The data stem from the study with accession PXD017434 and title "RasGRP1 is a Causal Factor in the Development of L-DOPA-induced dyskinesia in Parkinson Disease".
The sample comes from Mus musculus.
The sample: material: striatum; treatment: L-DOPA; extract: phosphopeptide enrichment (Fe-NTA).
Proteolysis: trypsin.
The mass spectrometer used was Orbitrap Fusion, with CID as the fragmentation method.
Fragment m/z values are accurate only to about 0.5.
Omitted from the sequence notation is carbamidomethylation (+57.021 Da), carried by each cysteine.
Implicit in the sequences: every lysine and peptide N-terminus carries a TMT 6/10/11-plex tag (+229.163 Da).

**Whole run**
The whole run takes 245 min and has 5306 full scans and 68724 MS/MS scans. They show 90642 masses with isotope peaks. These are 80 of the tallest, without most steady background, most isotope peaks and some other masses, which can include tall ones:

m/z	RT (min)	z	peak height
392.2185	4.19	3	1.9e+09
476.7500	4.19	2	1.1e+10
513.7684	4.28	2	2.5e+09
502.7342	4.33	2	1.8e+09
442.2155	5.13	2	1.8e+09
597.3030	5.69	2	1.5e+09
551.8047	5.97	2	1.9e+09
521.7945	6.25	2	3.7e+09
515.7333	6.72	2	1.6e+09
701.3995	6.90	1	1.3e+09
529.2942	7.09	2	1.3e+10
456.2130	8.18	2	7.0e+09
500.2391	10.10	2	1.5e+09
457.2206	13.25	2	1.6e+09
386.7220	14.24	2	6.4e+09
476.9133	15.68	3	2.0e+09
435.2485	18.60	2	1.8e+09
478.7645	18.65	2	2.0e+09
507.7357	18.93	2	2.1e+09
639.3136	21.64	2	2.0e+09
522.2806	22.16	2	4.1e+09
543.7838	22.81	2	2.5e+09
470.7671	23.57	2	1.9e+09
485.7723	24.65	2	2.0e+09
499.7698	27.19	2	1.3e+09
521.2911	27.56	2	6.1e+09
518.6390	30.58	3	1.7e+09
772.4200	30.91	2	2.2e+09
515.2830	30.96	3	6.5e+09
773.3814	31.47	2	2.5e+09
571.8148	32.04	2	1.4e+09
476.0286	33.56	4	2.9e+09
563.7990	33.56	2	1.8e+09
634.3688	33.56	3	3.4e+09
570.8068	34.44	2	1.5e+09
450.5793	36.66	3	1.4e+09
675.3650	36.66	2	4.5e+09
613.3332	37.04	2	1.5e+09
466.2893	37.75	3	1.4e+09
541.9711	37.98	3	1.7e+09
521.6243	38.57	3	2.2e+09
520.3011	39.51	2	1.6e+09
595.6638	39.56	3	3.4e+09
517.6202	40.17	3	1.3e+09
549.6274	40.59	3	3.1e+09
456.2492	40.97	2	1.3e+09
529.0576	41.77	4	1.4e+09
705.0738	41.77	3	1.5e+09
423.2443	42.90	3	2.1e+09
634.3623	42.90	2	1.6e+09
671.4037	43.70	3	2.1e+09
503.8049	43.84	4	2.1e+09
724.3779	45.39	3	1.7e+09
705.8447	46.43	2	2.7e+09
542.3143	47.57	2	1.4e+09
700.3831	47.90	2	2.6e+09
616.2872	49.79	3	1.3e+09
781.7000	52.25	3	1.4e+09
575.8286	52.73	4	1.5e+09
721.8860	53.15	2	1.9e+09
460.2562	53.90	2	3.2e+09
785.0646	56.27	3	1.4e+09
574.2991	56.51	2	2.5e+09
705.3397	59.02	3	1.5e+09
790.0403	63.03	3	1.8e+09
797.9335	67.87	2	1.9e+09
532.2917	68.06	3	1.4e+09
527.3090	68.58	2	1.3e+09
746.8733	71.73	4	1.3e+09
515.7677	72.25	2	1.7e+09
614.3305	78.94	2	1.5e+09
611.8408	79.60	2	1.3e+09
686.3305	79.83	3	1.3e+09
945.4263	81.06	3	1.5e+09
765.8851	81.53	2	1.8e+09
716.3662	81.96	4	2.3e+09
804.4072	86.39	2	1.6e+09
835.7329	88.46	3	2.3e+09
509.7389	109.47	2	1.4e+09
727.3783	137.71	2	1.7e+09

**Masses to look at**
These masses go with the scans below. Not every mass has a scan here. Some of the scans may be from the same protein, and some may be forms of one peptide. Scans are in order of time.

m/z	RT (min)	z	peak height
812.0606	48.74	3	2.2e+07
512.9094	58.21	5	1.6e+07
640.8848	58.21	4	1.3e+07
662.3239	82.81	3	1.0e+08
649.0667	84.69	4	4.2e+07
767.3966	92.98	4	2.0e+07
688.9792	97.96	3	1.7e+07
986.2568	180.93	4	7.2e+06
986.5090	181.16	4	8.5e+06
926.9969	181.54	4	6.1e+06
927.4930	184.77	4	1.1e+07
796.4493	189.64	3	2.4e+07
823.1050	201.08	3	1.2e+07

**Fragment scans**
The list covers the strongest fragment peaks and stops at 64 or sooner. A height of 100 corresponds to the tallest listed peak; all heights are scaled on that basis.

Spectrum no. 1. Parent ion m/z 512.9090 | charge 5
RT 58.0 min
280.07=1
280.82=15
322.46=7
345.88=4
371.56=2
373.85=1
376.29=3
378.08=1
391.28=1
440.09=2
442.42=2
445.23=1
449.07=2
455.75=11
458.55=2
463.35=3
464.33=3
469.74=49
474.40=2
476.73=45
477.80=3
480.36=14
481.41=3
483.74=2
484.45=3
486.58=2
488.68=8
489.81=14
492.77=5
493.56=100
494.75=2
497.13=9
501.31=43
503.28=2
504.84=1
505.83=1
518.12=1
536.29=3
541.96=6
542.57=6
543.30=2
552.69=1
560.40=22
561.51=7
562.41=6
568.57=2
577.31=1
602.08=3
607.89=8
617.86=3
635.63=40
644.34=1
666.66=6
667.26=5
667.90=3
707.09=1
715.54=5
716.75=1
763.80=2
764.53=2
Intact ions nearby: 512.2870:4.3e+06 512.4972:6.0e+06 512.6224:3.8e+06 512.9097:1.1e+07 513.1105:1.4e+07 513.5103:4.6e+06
Matched peaks:
m/z 376.29: y1+ +K
m/z 463.35: y2+ +S
m/z 560.40: y3+ +P
m/z 280.82: y3++
m/z 469.74: b5++
m/z 617.86: y7-H3PO4++
m/z 493.56: prec-H3PO4^5
m/z 561.51: y3+ 13C
Rank 1: KGPPVPPPPKHT[Phospho]PSK
Match probability: 99%
Close rivals: none close

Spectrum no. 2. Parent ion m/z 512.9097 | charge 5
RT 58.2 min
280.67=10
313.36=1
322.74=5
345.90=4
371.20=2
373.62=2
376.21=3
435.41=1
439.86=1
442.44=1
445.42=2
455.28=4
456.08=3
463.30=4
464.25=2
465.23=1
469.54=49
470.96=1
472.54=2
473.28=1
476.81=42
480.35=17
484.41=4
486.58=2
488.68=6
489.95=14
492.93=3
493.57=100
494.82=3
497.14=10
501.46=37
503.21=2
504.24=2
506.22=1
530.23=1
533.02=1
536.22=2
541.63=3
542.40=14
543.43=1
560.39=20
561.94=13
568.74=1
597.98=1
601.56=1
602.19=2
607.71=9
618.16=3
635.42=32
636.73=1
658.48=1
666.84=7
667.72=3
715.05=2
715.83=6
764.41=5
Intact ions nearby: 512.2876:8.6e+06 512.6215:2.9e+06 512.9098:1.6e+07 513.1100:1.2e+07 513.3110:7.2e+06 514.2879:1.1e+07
Same precursor as scan 1 and at about the same time. The peaks in common include that scan's b5++, y1+, y2+, y3+ and y3++.
Matched peaks:
m/z 376.21: y1+ +K
m/z 463.30: y2+ +S
m/z 560.39: y3+ +P
m/z 280.67: y3++
m/z 469.54: b5++
m/z 561.94: b10+++
m/z 715.05: y9-H3PO4++
m/z 635.42: b12-H3PO4+++
m/z 607.71: b11+++ or y12+++
m/z 493.57: prec-H3PO4^5
Rank 1: KGPPVPPPPKHT[Phospho]PSK
Match probability: 98%
Close rivals: none close

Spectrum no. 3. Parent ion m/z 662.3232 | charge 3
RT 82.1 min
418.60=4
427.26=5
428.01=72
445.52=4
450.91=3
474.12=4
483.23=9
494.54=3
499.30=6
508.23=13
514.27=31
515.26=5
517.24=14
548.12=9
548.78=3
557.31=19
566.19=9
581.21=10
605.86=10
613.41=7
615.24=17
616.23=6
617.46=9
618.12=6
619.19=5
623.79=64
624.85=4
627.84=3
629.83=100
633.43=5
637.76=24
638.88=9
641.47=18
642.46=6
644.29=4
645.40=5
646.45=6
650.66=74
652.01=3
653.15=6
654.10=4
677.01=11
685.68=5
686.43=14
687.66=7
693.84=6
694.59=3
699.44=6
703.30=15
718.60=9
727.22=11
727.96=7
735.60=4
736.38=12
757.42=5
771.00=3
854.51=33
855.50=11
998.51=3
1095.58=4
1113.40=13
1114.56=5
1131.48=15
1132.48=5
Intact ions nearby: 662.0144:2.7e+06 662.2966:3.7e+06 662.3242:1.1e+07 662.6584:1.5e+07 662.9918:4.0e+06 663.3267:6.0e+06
Matched peaks:
m/z 514.27: y4+
m/z 615.24: y5+ +T
m/z 686.43: y6+ +A
m/z 854.51: y8+ +PA
m/z 428.01: y8++
m/z 998.51: y10+ +GS
m/z 703.30: y14++
m/z 581.21: b3+ +SPS[Phospho]
m/z 1131.48: b9+
m/z 650.66: b11++ +PA
m/z 483.23: b3-H3PO4+
m/z 517.24: b9-H3PO4++
m/z 641.47: b11-H2O++
m/z 677.01: b12-H2O++
m/z 727.22: b13-H2O++
m/z 557.31: y11++ or b9-H2O++
m/z 566.19: b9++ or b10-H3PO4++
m/z 605.86: y12++ or b10-H2O++
m/z 1113.40: y11+ or b9-H2O+
m/z 629.83: prec-H3PO4+++
m/z 515.26: y4+ 13C
m/z 616.23: y5+ 13C
m/z 855.50: y8+ 13C
m/z 1132.48: b9+ 13C
Rank 1: SPS[Phospho]PPPDGSPAATPEIR
Match probability: 70%
Close rivals: S[Phospho]PSPPPDGSPAATPEIR [30%]
Too few site-determining ions to place the modification firmly.

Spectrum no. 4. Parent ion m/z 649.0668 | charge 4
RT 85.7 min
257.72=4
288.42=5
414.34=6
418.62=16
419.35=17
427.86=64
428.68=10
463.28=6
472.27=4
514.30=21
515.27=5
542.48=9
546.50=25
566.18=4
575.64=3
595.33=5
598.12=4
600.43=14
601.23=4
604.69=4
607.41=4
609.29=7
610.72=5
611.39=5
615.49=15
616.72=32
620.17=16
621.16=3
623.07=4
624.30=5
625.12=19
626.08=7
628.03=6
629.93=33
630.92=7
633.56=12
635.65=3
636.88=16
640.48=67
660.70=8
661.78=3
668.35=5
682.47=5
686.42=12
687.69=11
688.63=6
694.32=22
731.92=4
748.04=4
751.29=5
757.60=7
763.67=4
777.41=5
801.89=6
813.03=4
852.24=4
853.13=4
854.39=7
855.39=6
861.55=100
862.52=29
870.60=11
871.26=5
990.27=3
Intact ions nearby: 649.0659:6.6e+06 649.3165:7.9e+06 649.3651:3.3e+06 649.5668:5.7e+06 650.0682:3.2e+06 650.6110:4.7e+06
Matched peaks:
m/z 514.30: y4+
m/z 615.49: y5+ +T
m/z 686.42: y6+ +A
m/z 854.39: y8+ +PA
m/z 427.86: y8++
m/z 870.60: b12++
m/z 414.34: b4-H3PO4++
m/z 546.50: b6-H3PO4++
m/z 861.55: b12-H2O++
m/z 515.27: y4+ 13C
Rank 1: GNKS[Phospho]PS[Phospho]PPPDGSPAATPEIR
Match probability: 80%
Close rivals: GNKS[Phospho]PSPPPDGS[Phospho]PAATPEIR [15%]
Too few site-determining ions to place the modification firmly.

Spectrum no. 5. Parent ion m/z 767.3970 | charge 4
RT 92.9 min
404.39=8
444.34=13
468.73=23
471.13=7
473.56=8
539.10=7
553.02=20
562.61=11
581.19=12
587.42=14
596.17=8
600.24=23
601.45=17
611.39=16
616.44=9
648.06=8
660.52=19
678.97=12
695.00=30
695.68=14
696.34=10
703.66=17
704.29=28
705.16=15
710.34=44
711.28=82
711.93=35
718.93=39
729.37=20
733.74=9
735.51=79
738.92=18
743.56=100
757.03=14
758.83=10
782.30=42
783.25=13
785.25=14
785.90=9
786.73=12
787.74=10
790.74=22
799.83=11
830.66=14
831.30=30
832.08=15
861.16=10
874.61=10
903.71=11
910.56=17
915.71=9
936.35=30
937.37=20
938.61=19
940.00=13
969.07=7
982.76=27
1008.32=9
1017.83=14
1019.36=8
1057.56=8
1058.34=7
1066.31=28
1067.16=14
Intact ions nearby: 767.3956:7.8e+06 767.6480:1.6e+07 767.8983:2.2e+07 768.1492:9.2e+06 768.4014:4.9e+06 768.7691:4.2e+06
Matched peaks: no assignments
Rank 1: no reliable match

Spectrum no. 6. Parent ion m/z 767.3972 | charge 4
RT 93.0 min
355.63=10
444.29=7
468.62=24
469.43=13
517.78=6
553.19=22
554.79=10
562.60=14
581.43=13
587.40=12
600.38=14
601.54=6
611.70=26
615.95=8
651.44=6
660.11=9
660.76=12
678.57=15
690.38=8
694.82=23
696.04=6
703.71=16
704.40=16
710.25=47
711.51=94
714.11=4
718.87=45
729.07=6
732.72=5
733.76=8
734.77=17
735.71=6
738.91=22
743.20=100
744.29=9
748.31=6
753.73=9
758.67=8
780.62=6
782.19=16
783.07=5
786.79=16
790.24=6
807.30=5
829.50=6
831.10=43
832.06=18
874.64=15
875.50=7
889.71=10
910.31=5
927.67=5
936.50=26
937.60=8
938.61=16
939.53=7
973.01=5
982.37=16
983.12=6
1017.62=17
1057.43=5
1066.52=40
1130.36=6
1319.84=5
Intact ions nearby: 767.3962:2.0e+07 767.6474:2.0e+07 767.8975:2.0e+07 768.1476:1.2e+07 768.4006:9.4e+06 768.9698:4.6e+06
Matched peaks:
m/z 718.87: y10++
m/z 831.10: y13++ +PGA
m/z 874.64: y14++ +S
m/z 910.31: y15++ +A
m/z 938.61: y16++ +G
m/z 982.37: y17++ +S
m/z 1017.62: y18++ +A
m/z 1066.52: y19++ +P
m/z 711.51: y19+++
m/z 786.79: y21+++ +PE
m/z 444.29: b2+ +VN[Deamidated]
m/z 581.43: b3+ +H
m/z 710.25: b4+ +E
m/z 355.63: b4++
m/z 936.50: b6+ +PE
m/z 468.62: b6++
m/z 1319.84: b11+
m/z 703.71: b12++ +S
m/z 733.76: y12-H3PO4++
m/z 889.71: y16-H3PO4++
m/z 973.01: y17-H2O++
m/z 694.82: b12-H2O++
m/z 553.19: a3+ or b8++
m/z 562.60: y8-H3PO4++ or y7++
m/z 782.19: y13-H3PO4++ or y12++
m/z 743.20: prec-H3PO4++++
m/z 937.60: b6+ 13C
Rank 1: VN[Deamidated]HEPEPASGASPGATIPKSPS[Phospho]QLR
Match probability: 70%
Close rivals: none close

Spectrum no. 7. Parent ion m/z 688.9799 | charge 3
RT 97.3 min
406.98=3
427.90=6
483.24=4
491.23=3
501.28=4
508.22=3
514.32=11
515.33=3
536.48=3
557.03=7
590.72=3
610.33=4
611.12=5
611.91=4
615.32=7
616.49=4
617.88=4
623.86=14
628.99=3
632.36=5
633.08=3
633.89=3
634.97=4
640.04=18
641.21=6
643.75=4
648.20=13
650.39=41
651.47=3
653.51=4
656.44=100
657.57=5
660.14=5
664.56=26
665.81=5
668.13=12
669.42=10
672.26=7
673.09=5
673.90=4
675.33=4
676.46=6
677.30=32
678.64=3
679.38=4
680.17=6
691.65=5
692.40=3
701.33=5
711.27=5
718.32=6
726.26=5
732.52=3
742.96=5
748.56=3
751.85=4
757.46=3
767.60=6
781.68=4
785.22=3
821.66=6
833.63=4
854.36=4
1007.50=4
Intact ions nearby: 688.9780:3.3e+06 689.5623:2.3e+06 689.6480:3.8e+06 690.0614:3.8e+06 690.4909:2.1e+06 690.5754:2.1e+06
Matched peaks:
m/z 514.32: y4+
m/z 615.32: y5+ +T
m/z 669.42: y6-NH3+
m/z 483.24: b3-H3PO4+
m/z 650.39: a4+
m/z 677.30: b5-H3PO4+ or b12-H3PO4++
m/z 656.44: prec-H3PO4+++
m/z 515.33: y4+ 13C
m/z 616.49: y5+ 13C
Rank 1: S[Phospho]PSPPPDGS[Phospho]PAATPEIR
Match probability: 50%
Close rivals: SPS[Phospho]PPPDGS[Phospho]PAATPEIR [50%]
Too few site-determining ions to place the modification firmly.

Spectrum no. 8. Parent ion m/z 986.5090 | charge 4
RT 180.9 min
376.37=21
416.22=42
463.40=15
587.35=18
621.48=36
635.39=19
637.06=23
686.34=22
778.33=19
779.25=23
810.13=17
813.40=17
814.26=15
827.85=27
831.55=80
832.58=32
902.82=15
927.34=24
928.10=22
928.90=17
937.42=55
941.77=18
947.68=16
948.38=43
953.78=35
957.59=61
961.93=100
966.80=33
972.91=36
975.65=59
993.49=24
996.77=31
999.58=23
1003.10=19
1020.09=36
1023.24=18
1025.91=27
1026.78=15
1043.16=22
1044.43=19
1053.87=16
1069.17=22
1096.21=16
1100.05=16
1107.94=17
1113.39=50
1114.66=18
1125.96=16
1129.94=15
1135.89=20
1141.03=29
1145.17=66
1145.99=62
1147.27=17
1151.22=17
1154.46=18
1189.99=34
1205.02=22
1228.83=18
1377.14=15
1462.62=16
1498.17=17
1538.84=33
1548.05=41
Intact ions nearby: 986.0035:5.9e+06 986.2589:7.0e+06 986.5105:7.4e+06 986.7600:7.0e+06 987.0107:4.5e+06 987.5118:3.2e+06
Matched peaks:
m/z 376.37: y1+ +K
m/z 463.40: y2+ +S
m/z 621.48: y4+ +GT
m/z 831.55: y6+ +PL
m/z 1044.43: y18++
m/z 1129.94: y20++ +GL
m/z 966.80: y27+++
m/z 948.38: b7+
m/z 637.06: b11++
m/z 996.77: b18++
m/z 1189.99: b34+++
m/z 1096.21: b21-H3PO4++
m/z 416.22: y6++ or b6-H2O++
m/z 587.35: b10++ or y10-H3PO4++
m/z 686.34: b12++ or y12-H3PO4++
m/z 1498.17: y28++ or y29-H3PO4++
m/z 961.93: prec-H3PO4++++
m/z 832.58: y6+ 13C
Rank 1: RAS[Phospho]AGPVPGAVVIAEGLHPSLPSPTGN[Deamidated]S[Phospho]TPLGTSK picked at isotope +1
Match probability: 65%
Close rivals: RAS[Phospho]AGPVPGAVVIAEGLHPSLPS[Phospho]PTGNSTPLGTSK picked at isotope +2 [15%]; RAS[Phospho]AGPVPGAVVIAEGLHPSLPSPTGNST[Phospho]PLGTSK picked at isotope +2 [5%]

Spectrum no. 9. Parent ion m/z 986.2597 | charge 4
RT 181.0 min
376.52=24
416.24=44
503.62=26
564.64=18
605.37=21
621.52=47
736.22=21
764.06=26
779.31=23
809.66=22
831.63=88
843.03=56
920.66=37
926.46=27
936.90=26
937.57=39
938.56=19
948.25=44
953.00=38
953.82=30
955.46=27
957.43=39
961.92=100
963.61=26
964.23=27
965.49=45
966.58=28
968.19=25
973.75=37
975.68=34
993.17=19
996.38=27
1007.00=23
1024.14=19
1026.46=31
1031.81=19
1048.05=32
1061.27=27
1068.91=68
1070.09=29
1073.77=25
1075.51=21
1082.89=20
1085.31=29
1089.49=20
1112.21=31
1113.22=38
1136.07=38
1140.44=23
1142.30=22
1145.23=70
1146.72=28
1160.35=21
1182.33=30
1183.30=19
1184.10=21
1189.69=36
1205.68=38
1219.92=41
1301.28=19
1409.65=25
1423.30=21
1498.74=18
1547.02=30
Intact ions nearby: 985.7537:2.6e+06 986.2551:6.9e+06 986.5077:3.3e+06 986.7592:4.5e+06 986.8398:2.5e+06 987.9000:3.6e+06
Matched peaks:
m/z 564.64: y3+ +TSK
m/z 621.52: y4+ +G
m/z 831.63: y6+ +PL
m/z 975.68: y17++
m/z 843.03: b15++
m/z 1145.23: b21++
m/z 1189.69: b34+++
m/z 376.52: y1+ or b6-H3PO4++
m/z 996.38: b19-H3PO4++ or b18++
m/z 1547.02: y29++ or b29-H2O++
m/z 961.92: prec-H3PO4++++
Rank 1: RAS[Phospho]AGPVPGAVVIAEGLHPSLPSPTGNST[Phospho]PLGTSK picked at isotope +1
Match probability: 15%
Close rivals: RAS[Phospho]AGPVPGAVVIAEGLHPSLPSPTGN[Deamidated]S[Phospho]TPLGTSK [15%]; RAS[Phospho]AGPVPGAVVIAEGLHPSLPS[Phospho]PTGNSTPLGTSK picked at isotope +1 [10%]; RAS[Phospho]AGPVPGAVVIAEGLHPSLPSPTGNS[Phospho]TPLGTSK picked at isotope +1 [5%]

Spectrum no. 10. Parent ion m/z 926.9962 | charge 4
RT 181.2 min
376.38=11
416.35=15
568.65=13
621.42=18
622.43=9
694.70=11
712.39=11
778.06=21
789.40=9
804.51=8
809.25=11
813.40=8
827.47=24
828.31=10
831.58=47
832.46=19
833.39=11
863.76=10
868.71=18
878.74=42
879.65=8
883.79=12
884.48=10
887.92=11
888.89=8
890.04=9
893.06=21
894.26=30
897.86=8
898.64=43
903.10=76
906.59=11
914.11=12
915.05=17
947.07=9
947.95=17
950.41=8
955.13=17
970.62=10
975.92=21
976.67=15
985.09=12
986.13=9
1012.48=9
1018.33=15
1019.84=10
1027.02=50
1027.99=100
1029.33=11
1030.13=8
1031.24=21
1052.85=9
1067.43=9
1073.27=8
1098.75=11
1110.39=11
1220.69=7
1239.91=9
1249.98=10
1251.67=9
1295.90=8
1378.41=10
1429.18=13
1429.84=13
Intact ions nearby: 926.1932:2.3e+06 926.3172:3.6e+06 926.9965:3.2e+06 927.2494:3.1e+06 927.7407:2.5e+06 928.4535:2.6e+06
Matched peaks:
m/z 376.38: y1+ +K
m/z 621.42: y4+ +GTS
m/z 831.58: y6+ +PL
m/z 416.35: y6++
m/z 975.92: y17++
m/z 712.39: b6+
m/z 878.74: b17++
m/z 970.62: b19++ +PS
m/z 1027.02: b20++ +L
m/z 813.40: y6-H2O+
m/z 1110.39: b22-H3PO4++
m/z 1378.41: b27-H2O++
m/z 622.43: y4+ 13C
m/z 832.46: y6+ 13C
Rank 1: ASAGPVPGAVVIAEGLHPSLPS[Phospho]PTGNSTPLGTSK
Match probability: 45%
Close rivals: ASAGPVPGAVVIAEGLHPSLPSPTGNST[Phospho]PLGTSK [30%]
Too few site-determining ions to place the modification firmly.

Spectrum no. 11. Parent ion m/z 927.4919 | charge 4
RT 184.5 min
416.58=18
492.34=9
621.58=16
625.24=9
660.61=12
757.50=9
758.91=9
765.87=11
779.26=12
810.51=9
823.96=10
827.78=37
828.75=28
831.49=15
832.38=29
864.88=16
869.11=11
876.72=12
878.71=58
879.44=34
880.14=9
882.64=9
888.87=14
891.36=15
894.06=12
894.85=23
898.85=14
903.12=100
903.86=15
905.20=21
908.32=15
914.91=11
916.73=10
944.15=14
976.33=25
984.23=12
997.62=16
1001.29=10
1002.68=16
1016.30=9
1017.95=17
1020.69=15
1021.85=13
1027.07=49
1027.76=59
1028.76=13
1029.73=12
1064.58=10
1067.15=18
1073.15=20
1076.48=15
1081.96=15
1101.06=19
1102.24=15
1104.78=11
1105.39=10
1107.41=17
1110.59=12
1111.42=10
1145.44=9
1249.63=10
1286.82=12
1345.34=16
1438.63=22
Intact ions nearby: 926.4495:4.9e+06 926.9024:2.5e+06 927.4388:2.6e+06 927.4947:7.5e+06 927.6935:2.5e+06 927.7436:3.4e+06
Matched peaks: no assignments
Rank 1: none found

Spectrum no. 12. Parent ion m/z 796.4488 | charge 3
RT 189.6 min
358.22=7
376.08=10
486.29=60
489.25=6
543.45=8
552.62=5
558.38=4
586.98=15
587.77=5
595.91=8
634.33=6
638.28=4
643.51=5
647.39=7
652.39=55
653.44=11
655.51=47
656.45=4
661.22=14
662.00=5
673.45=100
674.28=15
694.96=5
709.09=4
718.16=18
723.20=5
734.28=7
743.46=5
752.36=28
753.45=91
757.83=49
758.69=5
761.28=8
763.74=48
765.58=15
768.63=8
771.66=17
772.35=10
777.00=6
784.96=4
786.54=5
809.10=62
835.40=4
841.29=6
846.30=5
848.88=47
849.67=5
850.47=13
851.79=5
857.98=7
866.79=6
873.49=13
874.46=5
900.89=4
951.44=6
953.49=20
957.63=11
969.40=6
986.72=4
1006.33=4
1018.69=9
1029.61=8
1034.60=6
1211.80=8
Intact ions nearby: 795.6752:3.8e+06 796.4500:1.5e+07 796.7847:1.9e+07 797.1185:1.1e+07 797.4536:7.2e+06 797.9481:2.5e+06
Matched peaks:
m/z 489.25: y2+ +LK
m/z 673.45: y4+ +PS
m/z 786.54: y5+ +L
m/z 873.49: y6+ +S
m/z 986.72: y7+ +L
m/z 951.44: y16++
m/z 486.29: b2+ +QQ
m/z 850.47: b6+
m/z 1034.60: b8+ +PS
m/z 757.83: b12++
m/z 558.38: y3-H2O+
m/z 595.91: b10-H3PO4++
m/z 709.09: b12-H3PO4++
m/z 752.36: b13-H3PO4++
m/z 809.10: b14-H3PO4++
m/z 848.88: b14-H2O++
m/z 900.89: b16-H3PO4++
m/z 957.63: b17-H3PO4++
m/z 652.39: b11-H3PO4++ or a4+
m/z 763.74: prec-H3PO4+++
m/z 674.28: y4+ 13C
m/z 874.46: y6+ 13C
Rank 1: QQPPLGPSS[Phospho]SLLSLPSLK
Match probability: 50%
Close rivals: QQPPLGPSSS[Phospho]LLSLPSLK [35%]; QQPPLGPS[Phospho]SSLLSLPSLK [10%]
Too few site-determining ions to place the modification firmly.

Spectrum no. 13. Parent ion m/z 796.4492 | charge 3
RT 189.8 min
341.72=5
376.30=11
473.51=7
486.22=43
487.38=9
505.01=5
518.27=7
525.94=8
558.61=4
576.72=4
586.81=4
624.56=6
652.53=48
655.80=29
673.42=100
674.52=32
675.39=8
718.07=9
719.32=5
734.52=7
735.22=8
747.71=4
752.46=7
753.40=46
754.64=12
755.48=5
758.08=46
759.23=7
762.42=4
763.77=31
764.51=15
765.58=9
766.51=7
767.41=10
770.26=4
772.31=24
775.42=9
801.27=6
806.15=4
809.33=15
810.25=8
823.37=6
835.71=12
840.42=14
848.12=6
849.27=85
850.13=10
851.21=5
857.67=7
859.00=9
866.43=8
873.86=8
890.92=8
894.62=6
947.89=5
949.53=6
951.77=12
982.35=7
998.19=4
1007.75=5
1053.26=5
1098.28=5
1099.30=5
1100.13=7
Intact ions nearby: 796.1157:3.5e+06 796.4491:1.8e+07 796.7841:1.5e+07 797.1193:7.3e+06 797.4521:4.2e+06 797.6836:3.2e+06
Matched peaks:
m/z 376.30: y1+ +K
m/z 673.42: y4+ +PSL
m/z 951.77: y16++
m/z 486.22: b2+ +QQ
m/z 758.08: b12++
m/z 775.42: b5-H2O+
m/z 652.53: b11-H3PO4++
m/z 752.46: b13-H3PO4++
m/z 809.33: b14-H3PO4++
m/z 849.27: b14-H2O++
m/z 763.77: prec-H3PO4+++
m/z 487.38: b2+ 13C
m/z 674.52: y4+ 13C
Rank 1: QQPPLGPSSS[Phospho]LLSLPSLK
Match probability: 35%
Close rivals: QQPPLGPSS[Phospho]SLLSLPSLK [25%]; QQPPLGPS[Phospho]SSLLSLPSLK [20%]; QQPPLGPSSSLLS[Phospho]LPSLK [5%]
Too few site-determining ions to place the modification firmly.

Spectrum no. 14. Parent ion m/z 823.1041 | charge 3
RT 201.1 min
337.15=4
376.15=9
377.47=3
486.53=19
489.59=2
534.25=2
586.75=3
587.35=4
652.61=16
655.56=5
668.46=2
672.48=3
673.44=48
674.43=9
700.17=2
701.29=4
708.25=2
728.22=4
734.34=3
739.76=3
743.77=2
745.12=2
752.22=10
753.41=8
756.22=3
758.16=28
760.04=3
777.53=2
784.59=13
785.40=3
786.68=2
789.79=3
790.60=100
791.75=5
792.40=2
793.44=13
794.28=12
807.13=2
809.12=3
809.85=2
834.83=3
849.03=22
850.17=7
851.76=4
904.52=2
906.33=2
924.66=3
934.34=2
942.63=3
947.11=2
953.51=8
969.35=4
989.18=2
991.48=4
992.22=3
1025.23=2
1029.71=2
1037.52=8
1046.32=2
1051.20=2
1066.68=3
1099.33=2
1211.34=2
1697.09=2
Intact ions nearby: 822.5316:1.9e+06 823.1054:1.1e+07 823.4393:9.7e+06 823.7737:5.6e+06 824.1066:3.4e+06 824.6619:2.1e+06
Matched peaks:
m/z 376.15: y1+ +K
m/z 673.44: y4+ +PSL
m/z 953.51: y6+ +S[Phospho]L
m/z 1066.68: y7+ +L
m/z 991.48: y16++
m/z 486.53: b2+ +QQ
m/z 793.44: b5+ +PPL
m/z 701.29: b11++
m/z 758.16: b12++ +L
m/z 655.56: y4-H2O+
m/z 668.46: y10-H3PO4++
m/z 942.63: y16-H3PO4++
m/z 652.61: b11-H3PO4++
m/z 792.40: b13-H3PO4++
m/z 849.03: b14-H3PO4++
m/z 1037.52: b17-H2O++
m/z 752.22: y11-H2O++ or y11-NH3++
m/z 790.60: prec-H3PO4+++
m/z 674.43: y4+ 13C
Rank 1: QQPPLGPSS[Phospho]SLLS[Phospho]LPSLK
Match probability: 45%
Close rivals: QQPPLGPSSS[Phospho]LLS[Phospho]LPSLK [40%]; QQPPLGPS[Phospho]SSLLS[Phospho]LPSLK [15%]
Too few site-determining ions to place the modification firmly.

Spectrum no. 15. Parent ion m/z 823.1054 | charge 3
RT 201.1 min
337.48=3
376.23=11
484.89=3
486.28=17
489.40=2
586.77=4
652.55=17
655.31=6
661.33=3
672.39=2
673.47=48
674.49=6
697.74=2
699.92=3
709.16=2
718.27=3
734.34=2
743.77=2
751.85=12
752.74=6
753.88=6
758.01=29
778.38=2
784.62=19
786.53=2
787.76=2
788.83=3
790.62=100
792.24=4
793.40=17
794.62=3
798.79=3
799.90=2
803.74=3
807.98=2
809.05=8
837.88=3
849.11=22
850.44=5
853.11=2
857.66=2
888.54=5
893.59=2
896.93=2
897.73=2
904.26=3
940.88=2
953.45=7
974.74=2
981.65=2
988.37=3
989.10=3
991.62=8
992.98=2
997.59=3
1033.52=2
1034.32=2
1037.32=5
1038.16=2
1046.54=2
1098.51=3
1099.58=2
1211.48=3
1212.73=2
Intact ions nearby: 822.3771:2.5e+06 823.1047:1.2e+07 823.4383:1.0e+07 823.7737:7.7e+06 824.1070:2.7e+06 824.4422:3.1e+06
Matched peaks:
m/z 376.23: y1+ +K
m/z 673.47: y4+ +PSL
m/z 786.53: y5+ +L
m/z 953.45: y6+ +S[Phospho]
m/z 837.88: y13++
m/z 991.62: y16++ +PPL
m/z 486.28: b2+ +QQ
m/z 793.40: b5+ +PPL
m/z 850.44: b6+ +G
m/z 758.01: b12++
m/z 484.89: y7-H3PO4++
m/z 751.85: y11-H2O++
m/z 788.83: y13-H3PO4++
m/z 652.55: b11-H3PO4++
m/z 849.11: b14-H3PO4++
m/z 940.88: b16-H3PO4++
m/z 997.59: b17-H3PO4++
m/z 790.62: prec-H3PO4+++
m/z 674.49: y4+ 13C
Rank 1: QQPPLGPSSS[Phospho]LLS[Phospho]LPSLK
Match probability: 40%
Close rivals: QQPPLGPSS[Phospho]SLLS[Phospho]LPSLK [40%]; QQPPLGPS[Phospho]SSLLS[Phospho]LPSLK [15%]
Too few site-determining ions to place the modification firmly.

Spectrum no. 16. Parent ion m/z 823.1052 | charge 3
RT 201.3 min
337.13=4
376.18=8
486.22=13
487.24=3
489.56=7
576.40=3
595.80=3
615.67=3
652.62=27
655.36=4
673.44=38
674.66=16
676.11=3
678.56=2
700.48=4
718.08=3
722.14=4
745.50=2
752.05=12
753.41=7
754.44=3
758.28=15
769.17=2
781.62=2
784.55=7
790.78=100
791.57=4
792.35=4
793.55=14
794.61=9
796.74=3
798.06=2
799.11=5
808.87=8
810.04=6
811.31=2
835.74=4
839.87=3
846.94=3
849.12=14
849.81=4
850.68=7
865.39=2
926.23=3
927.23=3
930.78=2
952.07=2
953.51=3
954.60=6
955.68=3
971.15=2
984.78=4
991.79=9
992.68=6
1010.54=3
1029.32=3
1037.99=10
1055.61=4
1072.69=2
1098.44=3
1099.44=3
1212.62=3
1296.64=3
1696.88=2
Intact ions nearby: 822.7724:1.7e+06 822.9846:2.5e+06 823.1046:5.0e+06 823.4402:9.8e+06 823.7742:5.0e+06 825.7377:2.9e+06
Matched peaks:
m/z 376.18: y1+ +K
m/z 489.56: y2+ +L
m/z 576.40: y3+ +S
m/z 673.44: y4+ +P
m/z 953.51: y6+ +S[Phospho]L
m/z 991.79: y16++
m/z 1055.61: y17++ +Q
m/z 486.22: b2+ +QQ
m/z 793.55: b5+ +PPL
m/z 850.68: b6+ +G
m/z 758.28: b12++
m/z 752.05: y11-H2O++
m/z 595.80: b10-H3PO4++
m/z 652.62: b11-H3PO4++
m/z 792.35: b13-H3PO4++
m/z 1696.88: b14-H3PO4+
m/z 849.12: b14-H3PO4++
m/z 1037.99: b17-H2O++ or b17-NH3++
m/z 790.78: prec-H3PO4+++
m/z 487.24: b2+ 13C
m/z 794.61: b5+ 13C
Rank 1: QQPPLGPSS[Phospho]SLLS[Phospho]LPSLK
Match probability: 35%
Close rivals: QQPPLGPSSS[Phospho]LLS[Phospho]LPSLK [30%]; QQPPLGPS[Phospho]SSLLS[Phospho]LPSLK [30%]
Too few site-determining ions to place the modification firmly.

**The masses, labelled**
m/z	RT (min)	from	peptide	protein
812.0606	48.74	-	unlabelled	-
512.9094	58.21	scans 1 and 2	KGPPVPPPPKHT[Phospho]PSK	Bin1
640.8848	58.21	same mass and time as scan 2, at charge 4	KGPPVPPPPKHT[Phospho]PSK	Bin1
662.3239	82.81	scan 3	SPS[Phospho]PPPDGSPAATPEIR (site uncertain)	Bin1
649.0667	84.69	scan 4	GNKS[Phospho]PS[Phospho]PPPDGSPAATPEIR (site uncertain)	Bin1
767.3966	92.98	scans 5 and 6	VN[Deamidated]HEPEPASGASPGATIPKSPS[Phospho]QLR (uncertain)	Bin1, if the peptide is right
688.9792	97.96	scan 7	S[Phospho]PSPPPDGS[Phospho]PAATPEIR (site uncertain)	Bin1
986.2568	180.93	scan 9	RAS[Phospho]AGPVPGAVVIAEGLHPSLPSPTGNST[Phospho]PLGTSK picked at isotope +1 (only a guess)	Tbc1d10b, if the peptide is right
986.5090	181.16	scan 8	RAS[Phospho]AGPVPGAVVIAEGLHPSLPSPTGN[Deamidated]S[Phospho]TPLGTSK picked at isotope +1 (modification uncertain)	Tbc1d10b
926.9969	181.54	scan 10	ASAGPVPGAVVIAEGLHPSLPS[Phospho]PTGNSTPLGTSK (only a guess)	Tbc1d10b, if the peptide is right
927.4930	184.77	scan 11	unlabelled	-
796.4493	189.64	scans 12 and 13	QQPPLGPSS[Phospho]SLLSLPSLK (site uncertain)	Tbc1d10b
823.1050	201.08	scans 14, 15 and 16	QQPPLGPSS[Phospho]SLLS[Phospho]LPSLK (site uncertain)	Tbc1d10b

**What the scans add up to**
- Scans 1, 2, 3, 4 and 7: 3 peptides of Myc box-dependent-interacting protein 1 (Bin1, O08539). These scans cover residues 293-312 and 338-352 of its 588 residues. Scan 6 may belong here too.
- Scans 8, 12, 13, 14, 15 and 16: 2 peptides of TBC1 domain family member 10B (Tbc1d10b, Q8BHL3). These scans cover residues 635-652 and 671-705 of its 798 residues. Scans 9 and 10 may belong here too.